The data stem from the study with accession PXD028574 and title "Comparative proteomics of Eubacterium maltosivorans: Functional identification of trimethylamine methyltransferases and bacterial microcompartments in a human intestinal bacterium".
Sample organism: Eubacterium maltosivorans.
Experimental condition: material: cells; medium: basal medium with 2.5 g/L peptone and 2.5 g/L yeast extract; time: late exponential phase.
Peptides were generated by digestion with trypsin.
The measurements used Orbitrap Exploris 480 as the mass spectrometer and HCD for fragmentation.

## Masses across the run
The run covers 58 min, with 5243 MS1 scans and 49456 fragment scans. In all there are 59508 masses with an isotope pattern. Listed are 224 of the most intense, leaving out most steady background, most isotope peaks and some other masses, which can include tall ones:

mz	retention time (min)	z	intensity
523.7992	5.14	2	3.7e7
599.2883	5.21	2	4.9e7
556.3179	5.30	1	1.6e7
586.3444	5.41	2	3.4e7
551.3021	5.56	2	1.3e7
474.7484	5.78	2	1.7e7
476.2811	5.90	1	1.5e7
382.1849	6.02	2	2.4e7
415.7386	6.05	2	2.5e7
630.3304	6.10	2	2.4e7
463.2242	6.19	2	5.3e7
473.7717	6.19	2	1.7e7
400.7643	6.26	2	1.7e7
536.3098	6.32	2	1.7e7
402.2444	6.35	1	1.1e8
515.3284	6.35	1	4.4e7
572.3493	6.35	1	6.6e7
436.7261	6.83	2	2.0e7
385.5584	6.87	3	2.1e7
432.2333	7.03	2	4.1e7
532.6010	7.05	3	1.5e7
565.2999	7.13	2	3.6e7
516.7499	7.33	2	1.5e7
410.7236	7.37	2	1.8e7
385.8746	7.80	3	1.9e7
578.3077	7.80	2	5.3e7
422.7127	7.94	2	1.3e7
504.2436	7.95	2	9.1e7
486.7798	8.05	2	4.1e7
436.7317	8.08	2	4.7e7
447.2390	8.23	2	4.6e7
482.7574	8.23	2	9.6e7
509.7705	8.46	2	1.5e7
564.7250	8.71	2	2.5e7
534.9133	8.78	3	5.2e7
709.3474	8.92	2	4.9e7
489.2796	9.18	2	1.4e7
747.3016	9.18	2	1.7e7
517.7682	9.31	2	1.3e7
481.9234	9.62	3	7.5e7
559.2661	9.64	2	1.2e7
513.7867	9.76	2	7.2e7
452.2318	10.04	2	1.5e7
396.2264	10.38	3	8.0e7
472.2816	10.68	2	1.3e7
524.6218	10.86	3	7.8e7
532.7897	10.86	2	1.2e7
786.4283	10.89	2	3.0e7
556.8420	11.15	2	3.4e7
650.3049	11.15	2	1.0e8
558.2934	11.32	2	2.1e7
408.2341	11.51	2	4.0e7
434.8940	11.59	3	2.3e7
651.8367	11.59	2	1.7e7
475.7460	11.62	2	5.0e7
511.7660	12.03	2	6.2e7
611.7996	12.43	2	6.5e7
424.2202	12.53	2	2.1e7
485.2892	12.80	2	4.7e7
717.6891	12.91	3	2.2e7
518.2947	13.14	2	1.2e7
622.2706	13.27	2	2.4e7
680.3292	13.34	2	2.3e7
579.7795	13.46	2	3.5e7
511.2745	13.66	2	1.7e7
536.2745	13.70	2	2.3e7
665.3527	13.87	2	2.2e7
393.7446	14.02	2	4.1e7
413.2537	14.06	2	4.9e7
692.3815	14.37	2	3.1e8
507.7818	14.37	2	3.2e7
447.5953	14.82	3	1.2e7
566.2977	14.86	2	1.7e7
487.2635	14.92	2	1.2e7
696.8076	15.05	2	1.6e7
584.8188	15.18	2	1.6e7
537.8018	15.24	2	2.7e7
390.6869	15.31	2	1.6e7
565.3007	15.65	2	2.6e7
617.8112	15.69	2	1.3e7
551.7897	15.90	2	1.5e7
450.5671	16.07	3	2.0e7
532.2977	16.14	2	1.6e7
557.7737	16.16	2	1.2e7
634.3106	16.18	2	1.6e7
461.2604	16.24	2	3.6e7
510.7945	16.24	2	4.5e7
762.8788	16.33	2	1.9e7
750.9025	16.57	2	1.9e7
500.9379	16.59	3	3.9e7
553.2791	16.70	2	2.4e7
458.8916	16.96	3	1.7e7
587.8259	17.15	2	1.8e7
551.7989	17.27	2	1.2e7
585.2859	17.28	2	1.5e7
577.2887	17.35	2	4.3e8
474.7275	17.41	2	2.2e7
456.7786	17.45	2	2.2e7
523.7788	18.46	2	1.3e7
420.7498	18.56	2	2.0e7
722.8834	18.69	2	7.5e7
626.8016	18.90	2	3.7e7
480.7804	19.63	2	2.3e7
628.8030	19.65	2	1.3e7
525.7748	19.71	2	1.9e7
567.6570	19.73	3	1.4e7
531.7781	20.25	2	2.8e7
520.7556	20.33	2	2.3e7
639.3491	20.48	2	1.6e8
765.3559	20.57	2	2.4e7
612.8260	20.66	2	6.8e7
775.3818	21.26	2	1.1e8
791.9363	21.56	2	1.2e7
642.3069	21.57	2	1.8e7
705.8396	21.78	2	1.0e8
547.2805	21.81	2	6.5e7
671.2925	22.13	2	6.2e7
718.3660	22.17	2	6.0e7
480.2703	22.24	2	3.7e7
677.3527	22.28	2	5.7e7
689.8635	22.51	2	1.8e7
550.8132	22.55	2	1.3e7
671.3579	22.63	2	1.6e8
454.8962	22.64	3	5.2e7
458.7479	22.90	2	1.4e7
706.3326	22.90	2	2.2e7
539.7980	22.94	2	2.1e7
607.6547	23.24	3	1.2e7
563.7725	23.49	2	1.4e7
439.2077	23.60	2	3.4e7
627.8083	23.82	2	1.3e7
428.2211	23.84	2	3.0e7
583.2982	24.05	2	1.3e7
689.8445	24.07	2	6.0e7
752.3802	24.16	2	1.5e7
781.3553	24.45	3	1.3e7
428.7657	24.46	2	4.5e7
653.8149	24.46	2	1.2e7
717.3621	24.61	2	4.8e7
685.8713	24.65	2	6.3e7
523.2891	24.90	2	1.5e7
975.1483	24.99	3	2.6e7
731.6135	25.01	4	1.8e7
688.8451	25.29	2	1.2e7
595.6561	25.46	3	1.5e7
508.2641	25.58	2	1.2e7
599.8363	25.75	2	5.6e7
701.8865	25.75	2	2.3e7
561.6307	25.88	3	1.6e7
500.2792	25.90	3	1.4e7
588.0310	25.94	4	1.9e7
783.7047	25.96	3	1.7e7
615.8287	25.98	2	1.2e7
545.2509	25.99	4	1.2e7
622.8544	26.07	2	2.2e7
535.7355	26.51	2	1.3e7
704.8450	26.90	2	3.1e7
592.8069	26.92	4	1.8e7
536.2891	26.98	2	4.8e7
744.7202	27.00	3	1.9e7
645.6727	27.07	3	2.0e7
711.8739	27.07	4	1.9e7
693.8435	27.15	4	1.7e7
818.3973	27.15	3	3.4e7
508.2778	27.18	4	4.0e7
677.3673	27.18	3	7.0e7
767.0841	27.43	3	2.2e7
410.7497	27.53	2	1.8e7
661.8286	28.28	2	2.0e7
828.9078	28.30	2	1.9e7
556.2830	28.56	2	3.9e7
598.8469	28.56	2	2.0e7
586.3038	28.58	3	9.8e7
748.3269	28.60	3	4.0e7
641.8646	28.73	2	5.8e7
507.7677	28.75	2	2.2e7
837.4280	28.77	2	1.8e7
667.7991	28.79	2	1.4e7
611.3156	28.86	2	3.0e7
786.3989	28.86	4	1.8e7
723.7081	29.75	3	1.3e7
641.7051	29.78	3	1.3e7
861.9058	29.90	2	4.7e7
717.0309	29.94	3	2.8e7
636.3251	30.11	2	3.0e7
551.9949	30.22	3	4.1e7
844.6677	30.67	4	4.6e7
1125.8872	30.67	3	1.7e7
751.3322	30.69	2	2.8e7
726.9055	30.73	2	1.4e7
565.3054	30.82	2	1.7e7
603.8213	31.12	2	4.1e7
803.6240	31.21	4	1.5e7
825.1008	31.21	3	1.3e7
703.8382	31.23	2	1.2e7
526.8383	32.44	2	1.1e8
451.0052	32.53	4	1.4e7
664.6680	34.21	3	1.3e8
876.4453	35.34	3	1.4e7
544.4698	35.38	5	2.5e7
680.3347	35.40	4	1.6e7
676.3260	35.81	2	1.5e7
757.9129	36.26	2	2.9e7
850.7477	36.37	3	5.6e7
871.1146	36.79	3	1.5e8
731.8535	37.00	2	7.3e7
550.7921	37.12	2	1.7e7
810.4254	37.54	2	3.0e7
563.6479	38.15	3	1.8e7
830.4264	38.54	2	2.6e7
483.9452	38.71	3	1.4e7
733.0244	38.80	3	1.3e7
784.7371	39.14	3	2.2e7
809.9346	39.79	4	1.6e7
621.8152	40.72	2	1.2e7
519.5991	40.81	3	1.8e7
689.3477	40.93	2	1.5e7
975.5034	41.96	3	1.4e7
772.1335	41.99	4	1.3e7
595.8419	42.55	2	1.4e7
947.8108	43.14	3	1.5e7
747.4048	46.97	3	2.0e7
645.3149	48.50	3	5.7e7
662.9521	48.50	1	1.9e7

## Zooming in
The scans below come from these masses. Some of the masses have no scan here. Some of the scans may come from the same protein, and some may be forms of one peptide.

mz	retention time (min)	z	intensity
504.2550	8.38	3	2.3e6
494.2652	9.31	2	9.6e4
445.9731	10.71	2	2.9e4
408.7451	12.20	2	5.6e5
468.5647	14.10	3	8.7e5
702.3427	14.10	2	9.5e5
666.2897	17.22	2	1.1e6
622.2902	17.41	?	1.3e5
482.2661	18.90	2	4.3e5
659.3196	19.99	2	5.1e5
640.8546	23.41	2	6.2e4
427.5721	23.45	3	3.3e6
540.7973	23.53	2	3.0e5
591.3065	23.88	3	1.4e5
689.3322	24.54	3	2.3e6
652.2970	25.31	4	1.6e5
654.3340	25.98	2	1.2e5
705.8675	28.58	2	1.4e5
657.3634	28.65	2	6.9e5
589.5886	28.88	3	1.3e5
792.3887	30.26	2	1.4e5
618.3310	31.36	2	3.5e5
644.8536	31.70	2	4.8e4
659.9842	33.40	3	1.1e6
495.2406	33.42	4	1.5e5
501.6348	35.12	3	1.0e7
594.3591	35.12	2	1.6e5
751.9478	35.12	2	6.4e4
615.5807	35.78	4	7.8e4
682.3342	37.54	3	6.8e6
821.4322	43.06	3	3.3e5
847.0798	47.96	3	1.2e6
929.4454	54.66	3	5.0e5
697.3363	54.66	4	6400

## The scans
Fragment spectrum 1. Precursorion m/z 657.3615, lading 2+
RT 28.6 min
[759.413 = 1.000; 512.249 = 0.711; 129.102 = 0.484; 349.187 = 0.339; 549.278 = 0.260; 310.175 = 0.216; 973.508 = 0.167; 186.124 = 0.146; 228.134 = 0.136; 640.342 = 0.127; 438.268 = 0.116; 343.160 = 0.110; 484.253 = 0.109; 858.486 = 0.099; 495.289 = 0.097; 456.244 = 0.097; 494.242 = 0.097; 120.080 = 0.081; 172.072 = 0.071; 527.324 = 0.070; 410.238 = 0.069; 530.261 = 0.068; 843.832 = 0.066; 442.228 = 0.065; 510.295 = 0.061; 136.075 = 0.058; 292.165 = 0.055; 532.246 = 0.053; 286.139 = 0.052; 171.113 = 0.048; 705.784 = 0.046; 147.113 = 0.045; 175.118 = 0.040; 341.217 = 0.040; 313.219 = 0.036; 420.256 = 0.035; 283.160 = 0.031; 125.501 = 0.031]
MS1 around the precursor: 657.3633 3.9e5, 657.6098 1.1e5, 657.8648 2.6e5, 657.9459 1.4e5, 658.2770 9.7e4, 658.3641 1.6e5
Possible peptides:
#1 LGGLDVPIPYNR - 99%
Peak identities:
ion	m/z
imm(Y)	136.075
b2	171.113
y1	175.118
b3	228.134
GLD internal	286.139
b4	341.217
GGLD internal	343.160
b5	456.244
y4-17	532.246
y4	549.278
y6	759.413
y7	858.486
y8	973.508

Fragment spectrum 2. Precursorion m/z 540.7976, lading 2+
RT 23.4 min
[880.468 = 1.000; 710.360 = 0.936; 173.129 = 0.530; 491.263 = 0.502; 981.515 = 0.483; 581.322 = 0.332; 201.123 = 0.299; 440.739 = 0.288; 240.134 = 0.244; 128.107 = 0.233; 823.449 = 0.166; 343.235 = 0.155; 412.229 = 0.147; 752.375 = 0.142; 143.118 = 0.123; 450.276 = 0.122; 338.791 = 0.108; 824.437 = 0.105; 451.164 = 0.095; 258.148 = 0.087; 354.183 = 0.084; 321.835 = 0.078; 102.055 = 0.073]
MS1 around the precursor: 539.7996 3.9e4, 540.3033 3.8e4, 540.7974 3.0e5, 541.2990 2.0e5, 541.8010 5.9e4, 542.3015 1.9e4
Possible peptides:
#1 VTGIEMFRK - 99%
Peak identities:
ion	m/z
imm(E)	102.055
a2	173.129
b2	201.123
b3-18	240.134
b3	258.148
y6(2+)	412.229
y7(2+)	440.739
y3	450.276
y8(2+)	491.263
y4	581.322
y5	710.360
y6	823.449
y7	880.468
y8	981.515

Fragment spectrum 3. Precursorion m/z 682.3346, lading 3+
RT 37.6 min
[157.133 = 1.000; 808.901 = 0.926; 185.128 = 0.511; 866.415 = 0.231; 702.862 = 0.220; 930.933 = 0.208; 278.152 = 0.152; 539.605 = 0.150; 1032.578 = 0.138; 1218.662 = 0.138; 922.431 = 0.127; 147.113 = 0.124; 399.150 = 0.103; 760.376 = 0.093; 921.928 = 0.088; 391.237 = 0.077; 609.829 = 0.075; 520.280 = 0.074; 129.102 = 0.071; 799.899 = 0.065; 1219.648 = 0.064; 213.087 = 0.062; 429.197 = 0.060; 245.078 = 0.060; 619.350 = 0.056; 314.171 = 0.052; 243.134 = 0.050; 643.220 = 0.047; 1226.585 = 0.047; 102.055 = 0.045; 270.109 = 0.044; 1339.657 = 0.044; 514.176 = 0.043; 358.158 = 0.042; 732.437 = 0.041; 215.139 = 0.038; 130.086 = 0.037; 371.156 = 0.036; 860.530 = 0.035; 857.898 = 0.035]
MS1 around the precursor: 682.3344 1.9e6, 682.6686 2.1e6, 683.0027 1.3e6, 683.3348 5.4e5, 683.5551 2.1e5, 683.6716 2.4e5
Possible peptides:
#1 ALEDPDGEWGDKIVELMK - 99%
Peak identities:
ion	m/z
imm(E)	102.055
y1-18	129.102
y1-17	130.086
y1	147.113
a2	157.133
b2	185.128
DP internal	213.087
LE-28 internal	215.139
LE internal	243.134
ED internal	245.078
PDG internal	270.109
y2	278.152
b3	314.171
LED internal	358.158
y3	391.237
PDGE internal	399.150
b4	429.197
y4	520.280
y10(2+)	609.829
y5	619.350
y12(2+)	702.862
y6	732.437
y13(2+)	760.376
y14-18(2+)	799.899
y14(2+)	808.901
y15-17(2+)	857.898
y7	860.530
y15(2+)	866.415
y16-18(2+)	921.928
y16-17(2+)	922.431
y16(2+)	930.933
y9	1032.578
y10	1218.662

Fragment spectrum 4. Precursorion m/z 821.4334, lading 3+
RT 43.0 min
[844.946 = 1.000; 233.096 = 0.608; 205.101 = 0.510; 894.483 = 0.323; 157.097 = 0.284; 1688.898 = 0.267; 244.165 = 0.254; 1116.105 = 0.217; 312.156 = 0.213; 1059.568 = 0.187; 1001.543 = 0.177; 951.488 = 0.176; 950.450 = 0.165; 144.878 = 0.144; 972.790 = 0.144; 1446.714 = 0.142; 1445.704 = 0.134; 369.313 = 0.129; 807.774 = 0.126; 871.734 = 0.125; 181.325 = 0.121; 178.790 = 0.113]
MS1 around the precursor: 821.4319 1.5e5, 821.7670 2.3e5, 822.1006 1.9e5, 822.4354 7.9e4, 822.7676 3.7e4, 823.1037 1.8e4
Possible peptides:
#1 TMLDTLVPAVETLKSAYEGGAAPK - 90%
Peak identities:
ion	m/z
a2	205.101
b2	233.096
y2	244.165
y17(2+)	844.946
y18(2+)	894.483
y10	950.450
y20(2+)	1001.543
y17	1688.898

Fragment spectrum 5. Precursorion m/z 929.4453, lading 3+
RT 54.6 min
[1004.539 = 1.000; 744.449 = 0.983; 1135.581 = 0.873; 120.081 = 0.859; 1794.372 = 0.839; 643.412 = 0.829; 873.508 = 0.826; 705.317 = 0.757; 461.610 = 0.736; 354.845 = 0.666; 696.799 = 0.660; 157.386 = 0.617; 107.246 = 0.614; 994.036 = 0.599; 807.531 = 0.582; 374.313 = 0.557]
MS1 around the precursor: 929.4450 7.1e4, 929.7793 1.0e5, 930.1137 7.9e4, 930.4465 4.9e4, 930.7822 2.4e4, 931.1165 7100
Possible peptides:
#1 TKGPDDGVTFDEFIEMMETGVNIIK - 90%
Peak identities:
ion	m/z
imm(F)	120.081
y6	643.412
b13-17(2+)	696.799
b13(2+)	705.317
y7	744.449
y8	873.508
y9	1004.539
y10	1135.581

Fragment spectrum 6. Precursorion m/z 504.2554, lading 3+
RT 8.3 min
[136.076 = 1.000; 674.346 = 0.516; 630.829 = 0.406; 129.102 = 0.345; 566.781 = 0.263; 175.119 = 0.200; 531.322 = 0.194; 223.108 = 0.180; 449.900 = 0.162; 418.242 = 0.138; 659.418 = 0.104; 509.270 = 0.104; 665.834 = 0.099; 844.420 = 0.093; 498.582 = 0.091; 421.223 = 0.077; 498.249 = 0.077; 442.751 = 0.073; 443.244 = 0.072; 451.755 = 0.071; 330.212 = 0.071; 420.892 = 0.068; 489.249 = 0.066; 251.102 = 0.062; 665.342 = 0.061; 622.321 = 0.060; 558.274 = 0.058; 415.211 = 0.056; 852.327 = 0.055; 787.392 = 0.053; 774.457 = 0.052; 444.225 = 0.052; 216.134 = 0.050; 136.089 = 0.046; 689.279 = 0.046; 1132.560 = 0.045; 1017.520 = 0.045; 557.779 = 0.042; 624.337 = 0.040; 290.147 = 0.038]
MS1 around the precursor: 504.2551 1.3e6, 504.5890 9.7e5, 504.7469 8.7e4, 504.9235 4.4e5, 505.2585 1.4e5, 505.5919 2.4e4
Possible peptides: not identified

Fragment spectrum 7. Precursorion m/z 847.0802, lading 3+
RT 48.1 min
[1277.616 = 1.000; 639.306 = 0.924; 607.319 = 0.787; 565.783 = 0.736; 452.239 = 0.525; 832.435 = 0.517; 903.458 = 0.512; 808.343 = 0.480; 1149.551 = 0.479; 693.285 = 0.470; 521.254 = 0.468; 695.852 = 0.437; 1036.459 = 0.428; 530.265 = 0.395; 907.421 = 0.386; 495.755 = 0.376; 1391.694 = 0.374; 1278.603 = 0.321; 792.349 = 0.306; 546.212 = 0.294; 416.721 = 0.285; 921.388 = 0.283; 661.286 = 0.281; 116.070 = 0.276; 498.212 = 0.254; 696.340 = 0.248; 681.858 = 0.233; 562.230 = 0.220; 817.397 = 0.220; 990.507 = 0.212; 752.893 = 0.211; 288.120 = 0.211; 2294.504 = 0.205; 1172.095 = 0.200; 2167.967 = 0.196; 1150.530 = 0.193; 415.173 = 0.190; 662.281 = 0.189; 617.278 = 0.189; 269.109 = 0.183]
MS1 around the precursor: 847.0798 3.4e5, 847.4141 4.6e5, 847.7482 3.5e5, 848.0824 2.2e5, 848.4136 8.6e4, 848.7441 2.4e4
Possible peptides:
#1 AIGHLDPGAASSAEILEVFYNHMP - 99%
Peak identities:
ion	m/z
y1	116.070
HM internal	269.109
SAE internal	288.120
YNH internal	415.173
b9(2+)	416.721
b10(2+)	452.239
b11(2+)	495.755
y4	498.212
b12-18(2+)	530.265
YNHM internal	546.212
b13-18(2+)	565.783
b6	607.319
b14(2+)	639.306
y5	661.286
b15(2+)	695.852
y11(2+)	696.340
y6	808.343
b9	832.435
b10	903.458
y7	907.421
b11	990.507
y8	1036.459
y9	1149.551
b14	1277.616

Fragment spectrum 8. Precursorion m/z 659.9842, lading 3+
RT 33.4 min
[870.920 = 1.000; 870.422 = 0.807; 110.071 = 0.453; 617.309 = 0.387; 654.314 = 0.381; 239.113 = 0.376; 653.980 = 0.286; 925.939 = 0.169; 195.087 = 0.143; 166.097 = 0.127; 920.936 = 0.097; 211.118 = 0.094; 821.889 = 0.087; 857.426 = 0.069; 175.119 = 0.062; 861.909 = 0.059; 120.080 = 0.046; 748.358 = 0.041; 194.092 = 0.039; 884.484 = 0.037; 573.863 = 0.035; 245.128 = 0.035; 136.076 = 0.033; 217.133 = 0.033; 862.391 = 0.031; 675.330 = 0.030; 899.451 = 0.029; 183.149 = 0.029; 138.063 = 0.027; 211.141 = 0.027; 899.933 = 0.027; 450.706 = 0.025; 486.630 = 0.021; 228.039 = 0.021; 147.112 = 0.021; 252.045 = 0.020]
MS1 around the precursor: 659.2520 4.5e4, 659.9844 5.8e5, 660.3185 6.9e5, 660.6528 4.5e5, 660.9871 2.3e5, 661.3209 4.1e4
Possible peptides:
#1 HTPFFDGYRPQFYFR - 99%
Peak identities:
ion	m/z
imm(H)	110.071
imm(F)	120.080
imm(Y)	136.076
y1	175.119
a2	211.118
PF-28 internal	217.133
b2	239.113
PF internal	245.128
y9(2+)	617.309
prec-18(3+)	653.980
prec-17(3+)	654.314
y11(2+)	748.358
y12(2+)	821.889
y6	857.426
y13-17(2+)	861.909
y13(2+)	870.422
y13(2+) iso1	870.920
y14(2+)	920.936

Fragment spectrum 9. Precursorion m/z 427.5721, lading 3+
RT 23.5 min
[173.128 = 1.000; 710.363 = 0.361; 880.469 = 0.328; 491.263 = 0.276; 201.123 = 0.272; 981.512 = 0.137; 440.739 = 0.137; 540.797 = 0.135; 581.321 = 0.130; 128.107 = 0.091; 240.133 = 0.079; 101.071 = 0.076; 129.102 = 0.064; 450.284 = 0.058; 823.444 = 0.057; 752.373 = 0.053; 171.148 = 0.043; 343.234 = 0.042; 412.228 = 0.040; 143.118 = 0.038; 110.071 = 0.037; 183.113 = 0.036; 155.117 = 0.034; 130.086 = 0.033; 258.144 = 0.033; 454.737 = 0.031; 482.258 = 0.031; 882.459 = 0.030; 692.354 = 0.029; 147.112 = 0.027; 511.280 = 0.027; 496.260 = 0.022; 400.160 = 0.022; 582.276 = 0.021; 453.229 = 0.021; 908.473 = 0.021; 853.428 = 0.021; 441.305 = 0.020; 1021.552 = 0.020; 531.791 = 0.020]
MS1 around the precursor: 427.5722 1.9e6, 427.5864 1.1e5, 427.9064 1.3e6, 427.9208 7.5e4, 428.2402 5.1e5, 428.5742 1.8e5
Relative to scan 2, the neutral mass is about 200.11 Da heavier. Shared peaks include that scan's y4, y5, y6, y6(2+), y7, y7(2+), y8 and y8(2+).
Possible peptides:
#1 TVVTGIEMFRK - 99%
Peak identities:
ion	m/z
y1-18	129.102
y1-17	130.086
y1	147.112
a2	173.128
b2-18	183.113
b2	201.123
VTG-18 internal	240.133
VTG internal	258.144
y6(2+)	412.228
y7(2+)	440.739
y3	450.284
y8-18(2+)	482.258
y8(2+)	491.263
y9-18(2+)	531.791
y9(2+)	540.797
y4	581.321
y5-18	692.354
y5	710.363
y6	823.444
y7	880.469
y8	981.512

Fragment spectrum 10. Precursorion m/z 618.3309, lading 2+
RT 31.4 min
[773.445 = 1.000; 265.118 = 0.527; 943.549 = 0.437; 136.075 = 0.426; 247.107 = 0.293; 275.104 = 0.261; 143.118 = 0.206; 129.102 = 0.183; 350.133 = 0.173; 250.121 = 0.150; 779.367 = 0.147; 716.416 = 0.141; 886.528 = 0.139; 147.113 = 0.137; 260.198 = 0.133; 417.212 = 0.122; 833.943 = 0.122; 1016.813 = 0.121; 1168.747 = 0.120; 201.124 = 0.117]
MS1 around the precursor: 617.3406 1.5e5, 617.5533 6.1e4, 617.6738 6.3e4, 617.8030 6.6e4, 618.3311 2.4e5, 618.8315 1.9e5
Possible peptides:
#1 EYGLGDIVELK - 99%
Peak identities:
ion	m/z
y1-18	129.102
imm(Y)	136.075
y1	147.113
y2	260.198
a2	265.118
b2-18	275.104
b3	350.133
y6	716.416
y7	773.445
y8	886.528
y9	943.549

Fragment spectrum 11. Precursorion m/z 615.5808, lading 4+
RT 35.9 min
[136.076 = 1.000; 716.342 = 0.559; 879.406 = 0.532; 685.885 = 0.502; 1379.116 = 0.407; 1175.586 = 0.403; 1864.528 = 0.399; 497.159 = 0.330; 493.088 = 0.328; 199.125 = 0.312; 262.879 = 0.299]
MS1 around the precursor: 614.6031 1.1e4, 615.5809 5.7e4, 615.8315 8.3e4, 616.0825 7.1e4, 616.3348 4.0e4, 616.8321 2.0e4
Possible peptides:
#1 KVGTALLDKVGGSSGPLYGSFFMK - 60%
#2 anything else - 40%
Peak identities:
ion	m/z
imm(Y)	136.076
b15(2+)	685.885
y6	716.342
y7	879.406

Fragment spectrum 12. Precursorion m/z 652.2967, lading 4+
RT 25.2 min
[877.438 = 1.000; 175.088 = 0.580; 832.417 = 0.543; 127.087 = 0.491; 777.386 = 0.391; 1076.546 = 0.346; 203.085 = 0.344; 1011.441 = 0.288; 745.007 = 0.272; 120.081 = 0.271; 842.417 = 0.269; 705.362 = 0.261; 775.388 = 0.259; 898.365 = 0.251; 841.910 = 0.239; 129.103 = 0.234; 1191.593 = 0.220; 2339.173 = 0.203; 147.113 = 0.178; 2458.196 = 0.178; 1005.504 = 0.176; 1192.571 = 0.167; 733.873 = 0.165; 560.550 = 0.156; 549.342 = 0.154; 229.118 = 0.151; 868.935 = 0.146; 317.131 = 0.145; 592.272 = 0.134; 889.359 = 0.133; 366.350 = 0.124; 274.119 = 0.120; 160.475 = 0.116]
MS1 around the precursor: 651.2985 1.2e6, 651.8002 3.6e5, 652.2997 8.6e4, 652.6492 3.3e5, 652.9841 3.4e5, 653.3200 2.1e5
Possible peptides: no reliable match

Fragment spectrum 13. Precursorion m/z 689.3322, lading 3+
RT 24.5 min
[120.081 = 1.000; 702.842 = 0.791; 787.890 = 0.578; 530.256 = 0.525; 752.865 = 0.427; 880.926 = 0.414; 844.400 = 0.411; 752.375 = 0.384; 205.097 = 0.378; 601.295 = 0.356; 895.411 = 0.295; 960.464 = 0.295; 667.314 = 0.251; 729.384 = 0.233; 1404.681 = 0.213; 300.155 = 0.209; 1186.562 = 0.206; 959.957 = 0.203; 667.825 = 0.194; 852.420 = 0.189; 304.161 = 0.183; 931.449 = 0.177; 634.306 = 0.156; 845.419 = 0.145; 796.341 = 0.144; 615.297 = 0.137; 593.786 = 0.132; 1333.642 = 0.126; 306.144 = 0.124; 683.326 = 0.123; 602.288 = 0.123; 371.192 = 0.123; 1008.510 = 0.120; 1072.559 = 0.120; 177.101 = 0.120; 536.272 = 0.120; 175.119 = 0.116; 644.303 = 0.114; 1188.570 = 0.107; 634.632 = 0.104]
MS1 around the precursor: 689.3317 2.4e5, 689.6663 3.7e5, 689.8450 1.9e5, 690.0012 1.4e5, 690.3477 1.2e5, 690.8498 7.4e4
Possible peptides:
#1 FGTGEAVAFDNIDKAPEER - 99%
Peak identities:
ion	m/z
imm(F)	120.081
y1	175.119
a2	177.101
b2	205.097
y2	304.161
b3	306.144
y4	530.256
y9(2+)	536.272
y10(2+)	593.786
y5	601.295
b7-18	644.303
y11(2+)	667.314
prec-18(3+)	683.326
y12(2+)	702.842
y6	729.384
y13(2+)	752.375
y14(2+)	787.890
y7	844.400
y15(2+)	852.420
y16(2+)	880.926
y17(2+)	931.449
y18(2+)	959.957
y18(2+) iso1	960.464
y10	1186.562
y11	1333.642
y12	1404.681
Looks chimeric with: ALDALVEDYNQK [z=2] - b3 300.155, b4 371.192, y6 796.341, y7 895.411

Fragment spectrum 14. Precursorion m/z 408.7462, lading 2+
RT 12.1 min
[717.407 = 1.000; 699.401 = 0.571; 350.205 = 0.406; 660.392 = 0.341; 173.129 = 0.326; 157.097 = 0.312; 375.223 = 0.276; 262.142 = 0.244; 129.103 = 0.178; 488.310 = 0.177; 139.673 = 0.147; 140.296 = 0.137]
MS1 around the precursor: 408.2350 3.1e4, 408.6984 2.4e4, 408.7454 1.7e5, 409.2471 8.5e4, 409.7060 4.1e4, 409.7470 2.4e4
Possible peptides:
#1 VGTALLDK - 99%
Peak identities:
ion	m/z
a2	129.103
b2	157.097
y2	262.142
y7-18(2+)	350.205
y3	375.223
y4	488.310
y6	660.392
y7-18	699.401
y7	717.407

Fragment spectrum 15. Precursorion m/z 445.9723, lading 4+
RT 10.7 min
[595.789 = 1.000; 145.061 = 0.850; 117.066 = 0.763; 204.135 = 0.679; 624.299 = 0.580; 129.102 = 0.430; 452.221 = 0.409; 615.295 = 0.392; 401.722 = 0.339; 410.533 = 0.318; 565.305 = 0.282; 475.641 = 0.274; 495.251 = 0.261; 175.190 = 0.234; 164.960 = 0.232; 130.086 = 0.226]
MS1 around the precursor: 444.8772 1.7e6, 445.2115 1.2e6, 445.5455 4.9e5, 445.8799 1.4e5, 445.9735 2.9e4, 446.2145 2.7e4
Possible peptides:
#1 HGKDHTLNPSEINYR - 60%
#2 anything else - 40%
Peak identities:
ion	m/z
y3	452.221
y4	565.305

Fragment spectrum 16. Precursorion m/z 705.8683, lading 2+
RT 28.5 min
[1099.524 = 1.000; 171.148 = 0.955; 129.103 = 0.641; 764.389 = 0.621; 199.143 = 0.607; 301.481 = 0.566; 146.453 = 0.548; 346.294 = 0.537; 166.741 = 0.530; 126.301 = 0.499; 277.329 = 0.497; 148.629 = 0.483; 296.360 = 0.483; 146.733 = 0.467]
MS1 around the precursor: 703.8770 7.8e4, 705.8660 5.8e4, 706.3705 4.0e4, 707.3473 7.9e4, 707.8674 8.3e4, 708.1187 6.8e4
Possible peptides:
#1 VVLGFMESSNLSK - 90%
Peak identities:
ion	m/z
y1-18	129.103
a2	171.148
b2	199.143
y7	764.389
y10	1099.524

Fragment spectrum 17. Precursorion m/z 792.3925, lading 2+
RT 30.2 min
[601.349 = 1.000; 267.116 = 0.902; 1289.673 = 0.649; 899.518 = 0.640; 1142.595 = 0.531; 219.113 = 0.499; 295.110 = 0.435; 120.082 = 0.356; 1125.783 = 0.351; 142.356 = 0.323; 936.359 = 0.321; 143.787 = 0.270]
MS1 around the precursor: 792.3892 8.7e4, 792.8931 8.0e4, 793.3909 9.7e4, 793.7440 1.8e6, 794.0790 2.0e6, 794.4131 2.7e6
Possible peptides:
#1 YMFGGEAQVPMVVR - 90%
Peak identities:
ion	m/z
imm(F)	120.082
a2	267.116
b2	295.110
y5	601.349
y8	899.518
y11	1142.595
y12	1289.673

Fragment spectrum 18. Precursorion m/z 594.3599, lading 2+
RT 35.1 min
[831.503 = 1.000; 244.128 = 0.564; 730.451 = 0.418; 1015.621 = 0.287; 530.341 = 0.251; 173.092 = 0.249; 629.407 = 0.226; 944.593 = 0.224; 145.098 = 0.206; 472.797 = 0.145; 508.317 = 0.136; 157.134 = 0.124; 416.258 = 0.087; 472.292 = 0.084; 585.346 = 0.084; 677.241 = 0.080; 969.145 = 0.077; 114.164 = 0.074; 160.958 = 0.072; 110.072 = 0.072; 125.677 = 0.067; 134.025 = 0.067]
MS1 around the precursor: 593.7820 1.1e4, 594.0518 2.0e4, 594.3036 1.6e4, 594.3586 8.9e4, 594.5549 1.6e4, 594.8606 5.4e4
Possible peptides:
#1 TAAITTVLNKR - 99%
Peak identities:
ion	m/z
a2	145.098
b2	173.092
b3	244.128
y7(2+)	416.258
y8(2+)	472.797
y9(2+)	508.317
y4	530.341
prec-18(2+)	585.346
y5	629.407
y6	730.451
y7	831.503
y8	944.593
y9	1015.621

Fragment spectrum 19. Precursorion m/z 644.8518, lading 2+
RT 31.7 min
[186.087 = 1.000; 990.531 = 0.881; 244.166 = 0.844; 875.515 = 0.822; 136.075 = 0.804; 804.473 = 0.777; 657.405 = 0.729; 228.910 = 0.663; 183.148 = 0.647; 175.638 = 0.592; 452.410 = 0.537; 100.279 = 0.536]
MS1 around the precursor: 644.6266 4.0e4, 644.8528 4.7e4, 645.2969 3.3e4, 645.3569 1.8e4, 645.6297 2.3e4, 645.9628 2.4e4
Possible peptides:
#1 ANIDAFAQLGIR - 90%
Peak identities:
ion	m/z
b2	186.087
y6	657.405
y7	804.473
y8	875.515
y9	990.531

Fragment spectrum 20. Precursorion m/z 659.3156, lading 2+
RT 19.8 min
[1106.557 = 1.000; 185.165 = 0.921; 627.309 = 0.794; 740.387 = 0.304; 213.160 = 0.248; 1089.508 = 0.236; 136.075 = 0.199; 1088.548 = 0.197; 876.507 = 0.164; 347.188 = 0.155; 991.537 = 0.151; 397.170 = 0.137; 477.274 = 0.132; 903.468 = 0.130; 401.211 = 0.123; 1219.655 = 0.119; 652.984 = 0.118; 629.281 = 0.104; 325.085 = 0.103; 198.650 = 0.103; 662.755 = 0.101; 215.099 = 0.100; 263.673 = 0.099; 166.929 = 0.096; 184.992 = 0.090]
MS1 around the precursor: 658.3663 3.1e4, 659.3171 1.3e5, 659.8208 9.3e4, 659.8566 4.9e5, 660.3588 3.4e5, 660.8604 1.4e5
Possible peptides:
#1 EVDAYIPEPER - 90%
Peak identities:
ion	m/z
imm(Y)	136.075
b4-18	397.170
y3	401.211
y5	627.309
y6	740.387
y9	1089.508

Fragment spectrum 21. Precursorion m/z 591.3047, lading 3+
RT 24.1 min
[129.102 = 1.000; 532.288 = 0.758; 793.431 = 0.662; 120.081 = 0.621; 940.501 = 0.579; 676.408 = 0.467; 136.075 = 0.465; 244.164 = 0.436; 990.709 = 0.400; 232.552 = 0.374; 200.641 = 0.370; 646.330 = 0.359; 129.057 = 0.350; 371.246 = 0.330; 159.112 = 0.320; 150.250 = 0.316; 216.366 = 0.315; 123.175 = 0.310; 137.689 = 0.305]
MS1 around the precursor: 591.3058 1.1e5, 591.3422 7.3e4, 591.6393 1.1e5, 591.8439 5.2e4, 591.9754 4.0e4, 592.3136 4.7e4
Possible peptides:
#1 KLAVTYFSSENPYPR - 60%
#2 anything else - 40%
Peak identities:
ion	m/z
imm(F)	120.081
imm(Y)	136.075
y4	532.288
y5	646.330
b6	676.408

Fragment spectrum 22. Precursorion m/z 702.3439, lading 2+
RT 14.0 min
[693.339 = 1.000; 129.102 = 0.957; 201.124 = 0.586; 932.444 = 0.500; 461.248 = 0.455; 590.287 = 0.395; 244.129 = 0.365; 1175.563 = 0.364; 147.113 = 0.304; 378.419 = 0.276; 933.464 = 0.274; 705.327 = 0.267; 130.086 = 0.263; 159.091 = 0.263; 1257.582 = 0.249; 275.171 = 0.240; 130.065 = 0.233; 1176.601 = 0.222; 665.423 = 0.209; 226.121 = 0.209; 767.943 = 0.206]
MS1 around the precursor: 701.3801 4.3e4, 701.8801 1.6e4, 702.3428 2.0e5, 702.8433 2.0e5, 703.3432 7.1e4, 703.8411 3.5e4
Possible peptides:
#1 EVDKNLDEWQK - 99%
Peak identities:
ion	m/z
y1-18	129.102
y1-17	130.086
y1	147.113
imm(W)	159.091
a2	201.124
DK internal	244.129
y2	275.171
y3	461.248
y4	590.287
prec-18(2+)	693.339
y5	705.327
y7	932.444
y9	1175.563
b10	1257.582

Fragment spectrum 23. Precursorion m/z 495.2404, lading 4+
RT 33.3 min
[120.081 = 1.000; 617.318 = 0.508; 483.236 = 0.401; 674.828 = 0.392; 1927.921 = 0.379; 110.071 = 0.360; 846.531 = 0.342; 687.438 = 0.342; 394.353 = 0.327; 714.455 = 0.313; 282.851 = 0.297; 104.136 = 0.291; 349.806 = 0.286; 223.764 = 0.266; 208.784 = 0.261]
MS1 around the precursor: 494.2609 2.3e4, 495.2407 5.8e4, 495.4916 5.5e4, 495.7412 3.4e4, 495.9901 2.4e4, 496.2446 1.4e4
Possible peptides:
#1 HTPFFDGYRPQFYFR - 60%
#2 anything else - 40%
Peak identities:
ion	m/z
imm(H)	110.071
imm(F)	120.081
b4	483.236
y9(2+)	617.318
y10(2+)	674.828

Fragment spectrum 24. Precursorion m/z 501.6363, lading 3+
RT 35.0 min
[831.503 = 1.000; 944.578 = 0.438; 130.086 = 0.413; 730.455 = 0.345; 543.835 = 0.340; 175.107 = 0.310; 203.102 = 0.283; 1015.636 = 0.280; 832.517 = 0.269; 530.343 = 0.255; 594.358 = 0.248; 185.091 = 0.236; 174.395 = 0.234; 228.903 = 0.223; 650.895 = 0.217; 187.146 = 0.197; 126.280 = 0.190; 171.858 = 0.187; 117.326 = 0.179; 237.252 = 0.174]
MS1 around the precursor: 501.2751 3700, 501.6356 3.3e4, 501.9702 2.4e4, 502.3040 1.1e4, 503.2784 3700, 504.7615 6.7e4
Compared with scan 18, this peptide measures about 315.18 Da heavier. The two peak together, so the shorter may have broken off the longer in the ion source. The peaks in common include scan 18's y4, y6, y7, y8 and y9.
Possible peptides:
#1 TTLTAAITTVLNKR - 99%
Peak identities:
ion	m/z
a2	175.107
b2-18	185.091
b2	203.102
y4	530.343
y10(2+)	543.835
y11(2+)	594.358
y12(2+)	650.895
y6	730.455
y7	831.503
y8	944.578
y9	1015.636

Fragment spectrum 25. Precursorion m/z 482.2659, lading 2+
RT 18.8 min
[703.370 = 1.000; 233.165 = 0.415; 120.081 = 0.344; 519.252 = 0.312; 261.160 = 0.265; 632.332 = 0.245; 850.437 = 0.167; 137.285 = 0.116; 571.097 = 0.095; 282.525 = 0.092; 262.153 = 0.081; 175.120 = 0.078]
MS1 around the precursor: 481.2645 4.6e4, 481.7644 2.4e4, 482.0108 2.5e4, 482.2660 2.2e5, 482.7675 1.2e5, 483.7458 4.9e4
Possible peptides:
#1 LFAIQESR - 99%
Peak identities:
ion	m/z
imm(F)	120.081
y1	175.120
a2	233.165
b2	261.160
y2	262.153
y4	519.252
y5	632.332
y6	703.370
y7	850.437

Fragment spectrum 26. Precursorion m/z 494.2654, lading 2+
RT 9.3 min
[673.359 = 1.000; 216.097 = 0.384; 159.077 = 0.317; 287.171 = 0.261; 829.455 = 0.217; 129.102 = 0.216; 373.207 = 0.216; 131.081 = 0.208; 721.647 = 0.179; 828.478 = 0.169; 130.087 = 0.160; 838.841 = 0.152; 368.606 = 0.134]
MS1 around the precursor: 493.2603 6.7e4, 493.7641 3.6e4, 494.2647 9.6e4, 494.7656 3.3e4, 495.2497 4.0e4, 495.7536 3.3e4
Possible peptides:
#1 TGGVGGEIAAR - 90%
Peak identities:
ion	m/z
a2	131.081
b2	159.077
b3	216.097
y7	673.359
y9	829.455

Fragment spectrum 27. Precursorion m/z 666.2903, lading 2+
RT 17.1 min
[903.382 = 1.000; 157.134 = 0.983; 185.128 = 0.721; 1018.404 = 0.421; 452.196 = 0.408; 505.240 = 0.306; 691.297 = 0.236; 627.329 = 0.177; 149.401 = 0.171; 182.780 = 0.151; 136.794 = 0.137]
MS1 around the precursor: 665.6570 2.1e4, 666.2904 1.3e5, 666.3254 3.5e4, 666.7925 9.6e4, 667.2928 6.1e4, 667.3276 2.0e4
Compared with scan 3, the neutral mass is about 713.42 Da lighter. The peaks in common include that scan's b2. Shifted by that mass, divided by the ion's charge: that scan's y10 to 505.240 (y4 here), y14(2+) to 452.196 (y8(2+) here).
Possible peptides:
#1 ALEDPDGEWGDK - 90%
Peak identities:
ion	m/z
a2	157.134
b2	185.128
y8(2+)	452.196
y4	505.240
y6	691.297
y8	903.382
y9	1018.404

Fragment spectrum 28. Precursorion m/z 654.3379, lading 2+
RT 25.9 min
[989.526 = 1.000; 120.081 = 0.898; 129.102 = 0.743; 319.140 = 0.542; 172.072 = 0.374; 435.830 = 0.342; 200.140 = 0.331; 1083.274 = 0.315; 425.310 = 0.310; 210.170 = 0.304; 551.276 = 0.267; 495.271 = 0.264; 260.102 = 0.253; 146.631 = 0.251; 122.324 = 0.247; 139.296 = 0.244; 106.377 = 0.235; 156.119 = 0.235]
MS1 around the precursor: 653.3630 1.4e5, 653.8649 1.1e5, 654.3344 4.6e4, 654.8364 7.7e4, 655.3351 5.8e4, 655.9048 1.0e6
Possible peptides:
#1 NGFPEVIYSPGK - 90%
Peak identities:
ion	m/z
imm(F)	120.081
y1-18	129.102
b2	172.072
b3	319.140
y9(2+)	495.271
y5	551.276
y9	989.526

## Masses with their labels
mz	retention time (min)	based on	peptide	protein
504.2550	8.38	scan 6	unassigned	-
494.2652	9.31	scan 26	TGGVGGEIAAR	Alpha-ketoacid dehydrogenase subunit beta (A0A4P9C9H9)
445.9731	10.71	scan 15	HGKDHTLNPSEINYR (uncertain)	mtnP, if the peptide is right
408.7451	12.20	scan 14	VGTALLDK	dhaL
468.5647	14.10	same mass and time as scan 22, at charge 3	EVDKNLDEWQK	dhaL
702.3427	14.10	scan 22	EVDKNLDEWQK	dhaL
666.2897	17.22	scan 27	ALEDPDGEWGDK	tuf
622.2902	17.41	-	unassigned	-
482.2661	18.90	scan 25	LFAIQESR	Aminotransferase class III-fold pyridoxal phosphate-dependent enzyme (A0A4P9C3Z6)
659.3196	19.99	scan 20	EVDAYIPEPER	tuf
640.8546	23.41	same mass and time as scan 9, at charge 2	TVVTGIEMFRK	tuf
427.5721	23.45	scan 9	TVVTGIEMFRK	tuf
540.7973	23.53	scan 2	VTGIEMFRK	tuf
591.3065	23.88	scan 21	KLAVTYFSSENPYPR (uncertain)	Aminotransferase class III-fold pyridoxal phosphate-dependent enzyme (A0A4P9C3Z6), if the peptide is right
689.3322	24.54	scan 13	FGTGEAVAFDNIDKAPEER	tuf
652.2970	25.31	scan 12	unassigned	-
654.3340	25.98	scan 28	NGFPEVIYSPGK	larB
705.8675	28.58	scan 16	VVLGFMESSNLSK	Aminotransferase class III-fold pyridoxal phosphate-dependent enzyme (A0A4P9C3Z6)
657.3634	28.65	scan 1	LGGLDVPIPYNR	Alpha-ketoacid dehydrogenase subunit beta (A0A4P9C9H9)
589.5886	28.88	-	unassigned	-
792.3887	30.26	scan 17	YMFGGEAQVPMVVR	Alpha-ketoacid dehydrogenase subunit beta (A0A4P9C9H9)
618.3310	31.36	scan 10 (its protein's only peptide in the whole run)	EYGLGDIVELK	DUF951 domain-containing protein (A0A4P9C9I3) (rests on one peptide)
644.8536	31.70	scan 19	ANIDAFAQLGIR	mtnP
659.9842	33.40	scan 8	HTPFFDGYRPQFYFR	tuf
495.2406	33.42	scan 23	HTPFFDGYRPQFYFR (uncertain)	tuf, if the peptide is right
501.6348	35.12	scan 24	TTLTAAITTVLNKR	tuf
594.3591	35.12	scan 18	TAAITTVLNKR	tuf
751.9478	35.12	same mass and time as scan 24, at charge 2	TTLTAAITTVLNKR	tuf
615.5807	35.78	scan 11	KVGTALLDKVGGSSGPLYGSFFMK (uncertain)	dhaL, if the peptide is right
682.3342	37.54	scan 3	ALEDPDGEWGDKIVELMK	tuf
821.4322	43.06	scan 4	TMLDTLVPAVETLKSAYEGGAAPK	dhaL
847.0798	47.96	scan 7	AIGHLDPGAASSAEILEVFYNHMP	dhaL
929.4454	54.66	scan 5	TKGPDDGVTFDEFIEMMETGVNIIK	dhaL
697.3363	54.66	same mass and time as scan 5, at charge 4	TKGPDDGVTFDEFIEMMETGVNIIK	dhaL

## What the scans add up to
- Scans 1, 17 and 26: 3 peptides of Alpha-ketoacid dehydrogenase subunit beta (CPZ25_008595, A0A4P9C9H9). These scans cover residues 105-118, 268-278 and 295-306 of its 331 residues.
- Scans 2, 3, 8, 9, 13, 18, 20, 24 and 27: 9 peptides of Elongation factor Tu (tuf, A0A2A5TGZ6). These scans cover residues 26-58, 179-207, 256-266 and 322-336 of its 397 residues. Scan 23 may belong here too.
- Scans 4, 5, 7, 14 and 22: 5 peptides of phosphoenolpyruvate--glycerone phosphotransferase (dhaL, A0A4V1GM94). These scans cover residues 51-61, 71-78, 100-124, 135-158 and 192-215 of its 215 residues. Scan 11 may belong here too.
- Scans 16 and 25: 2 peptides of Aminotransferase class III-fold pyridoxal phosphate-dependent enzyme (CPZ25_001005, A0A4P9C3Z6). These scans cover residues 270-277 and 291-303 of its 398 residues. Scan 21 may belong here too.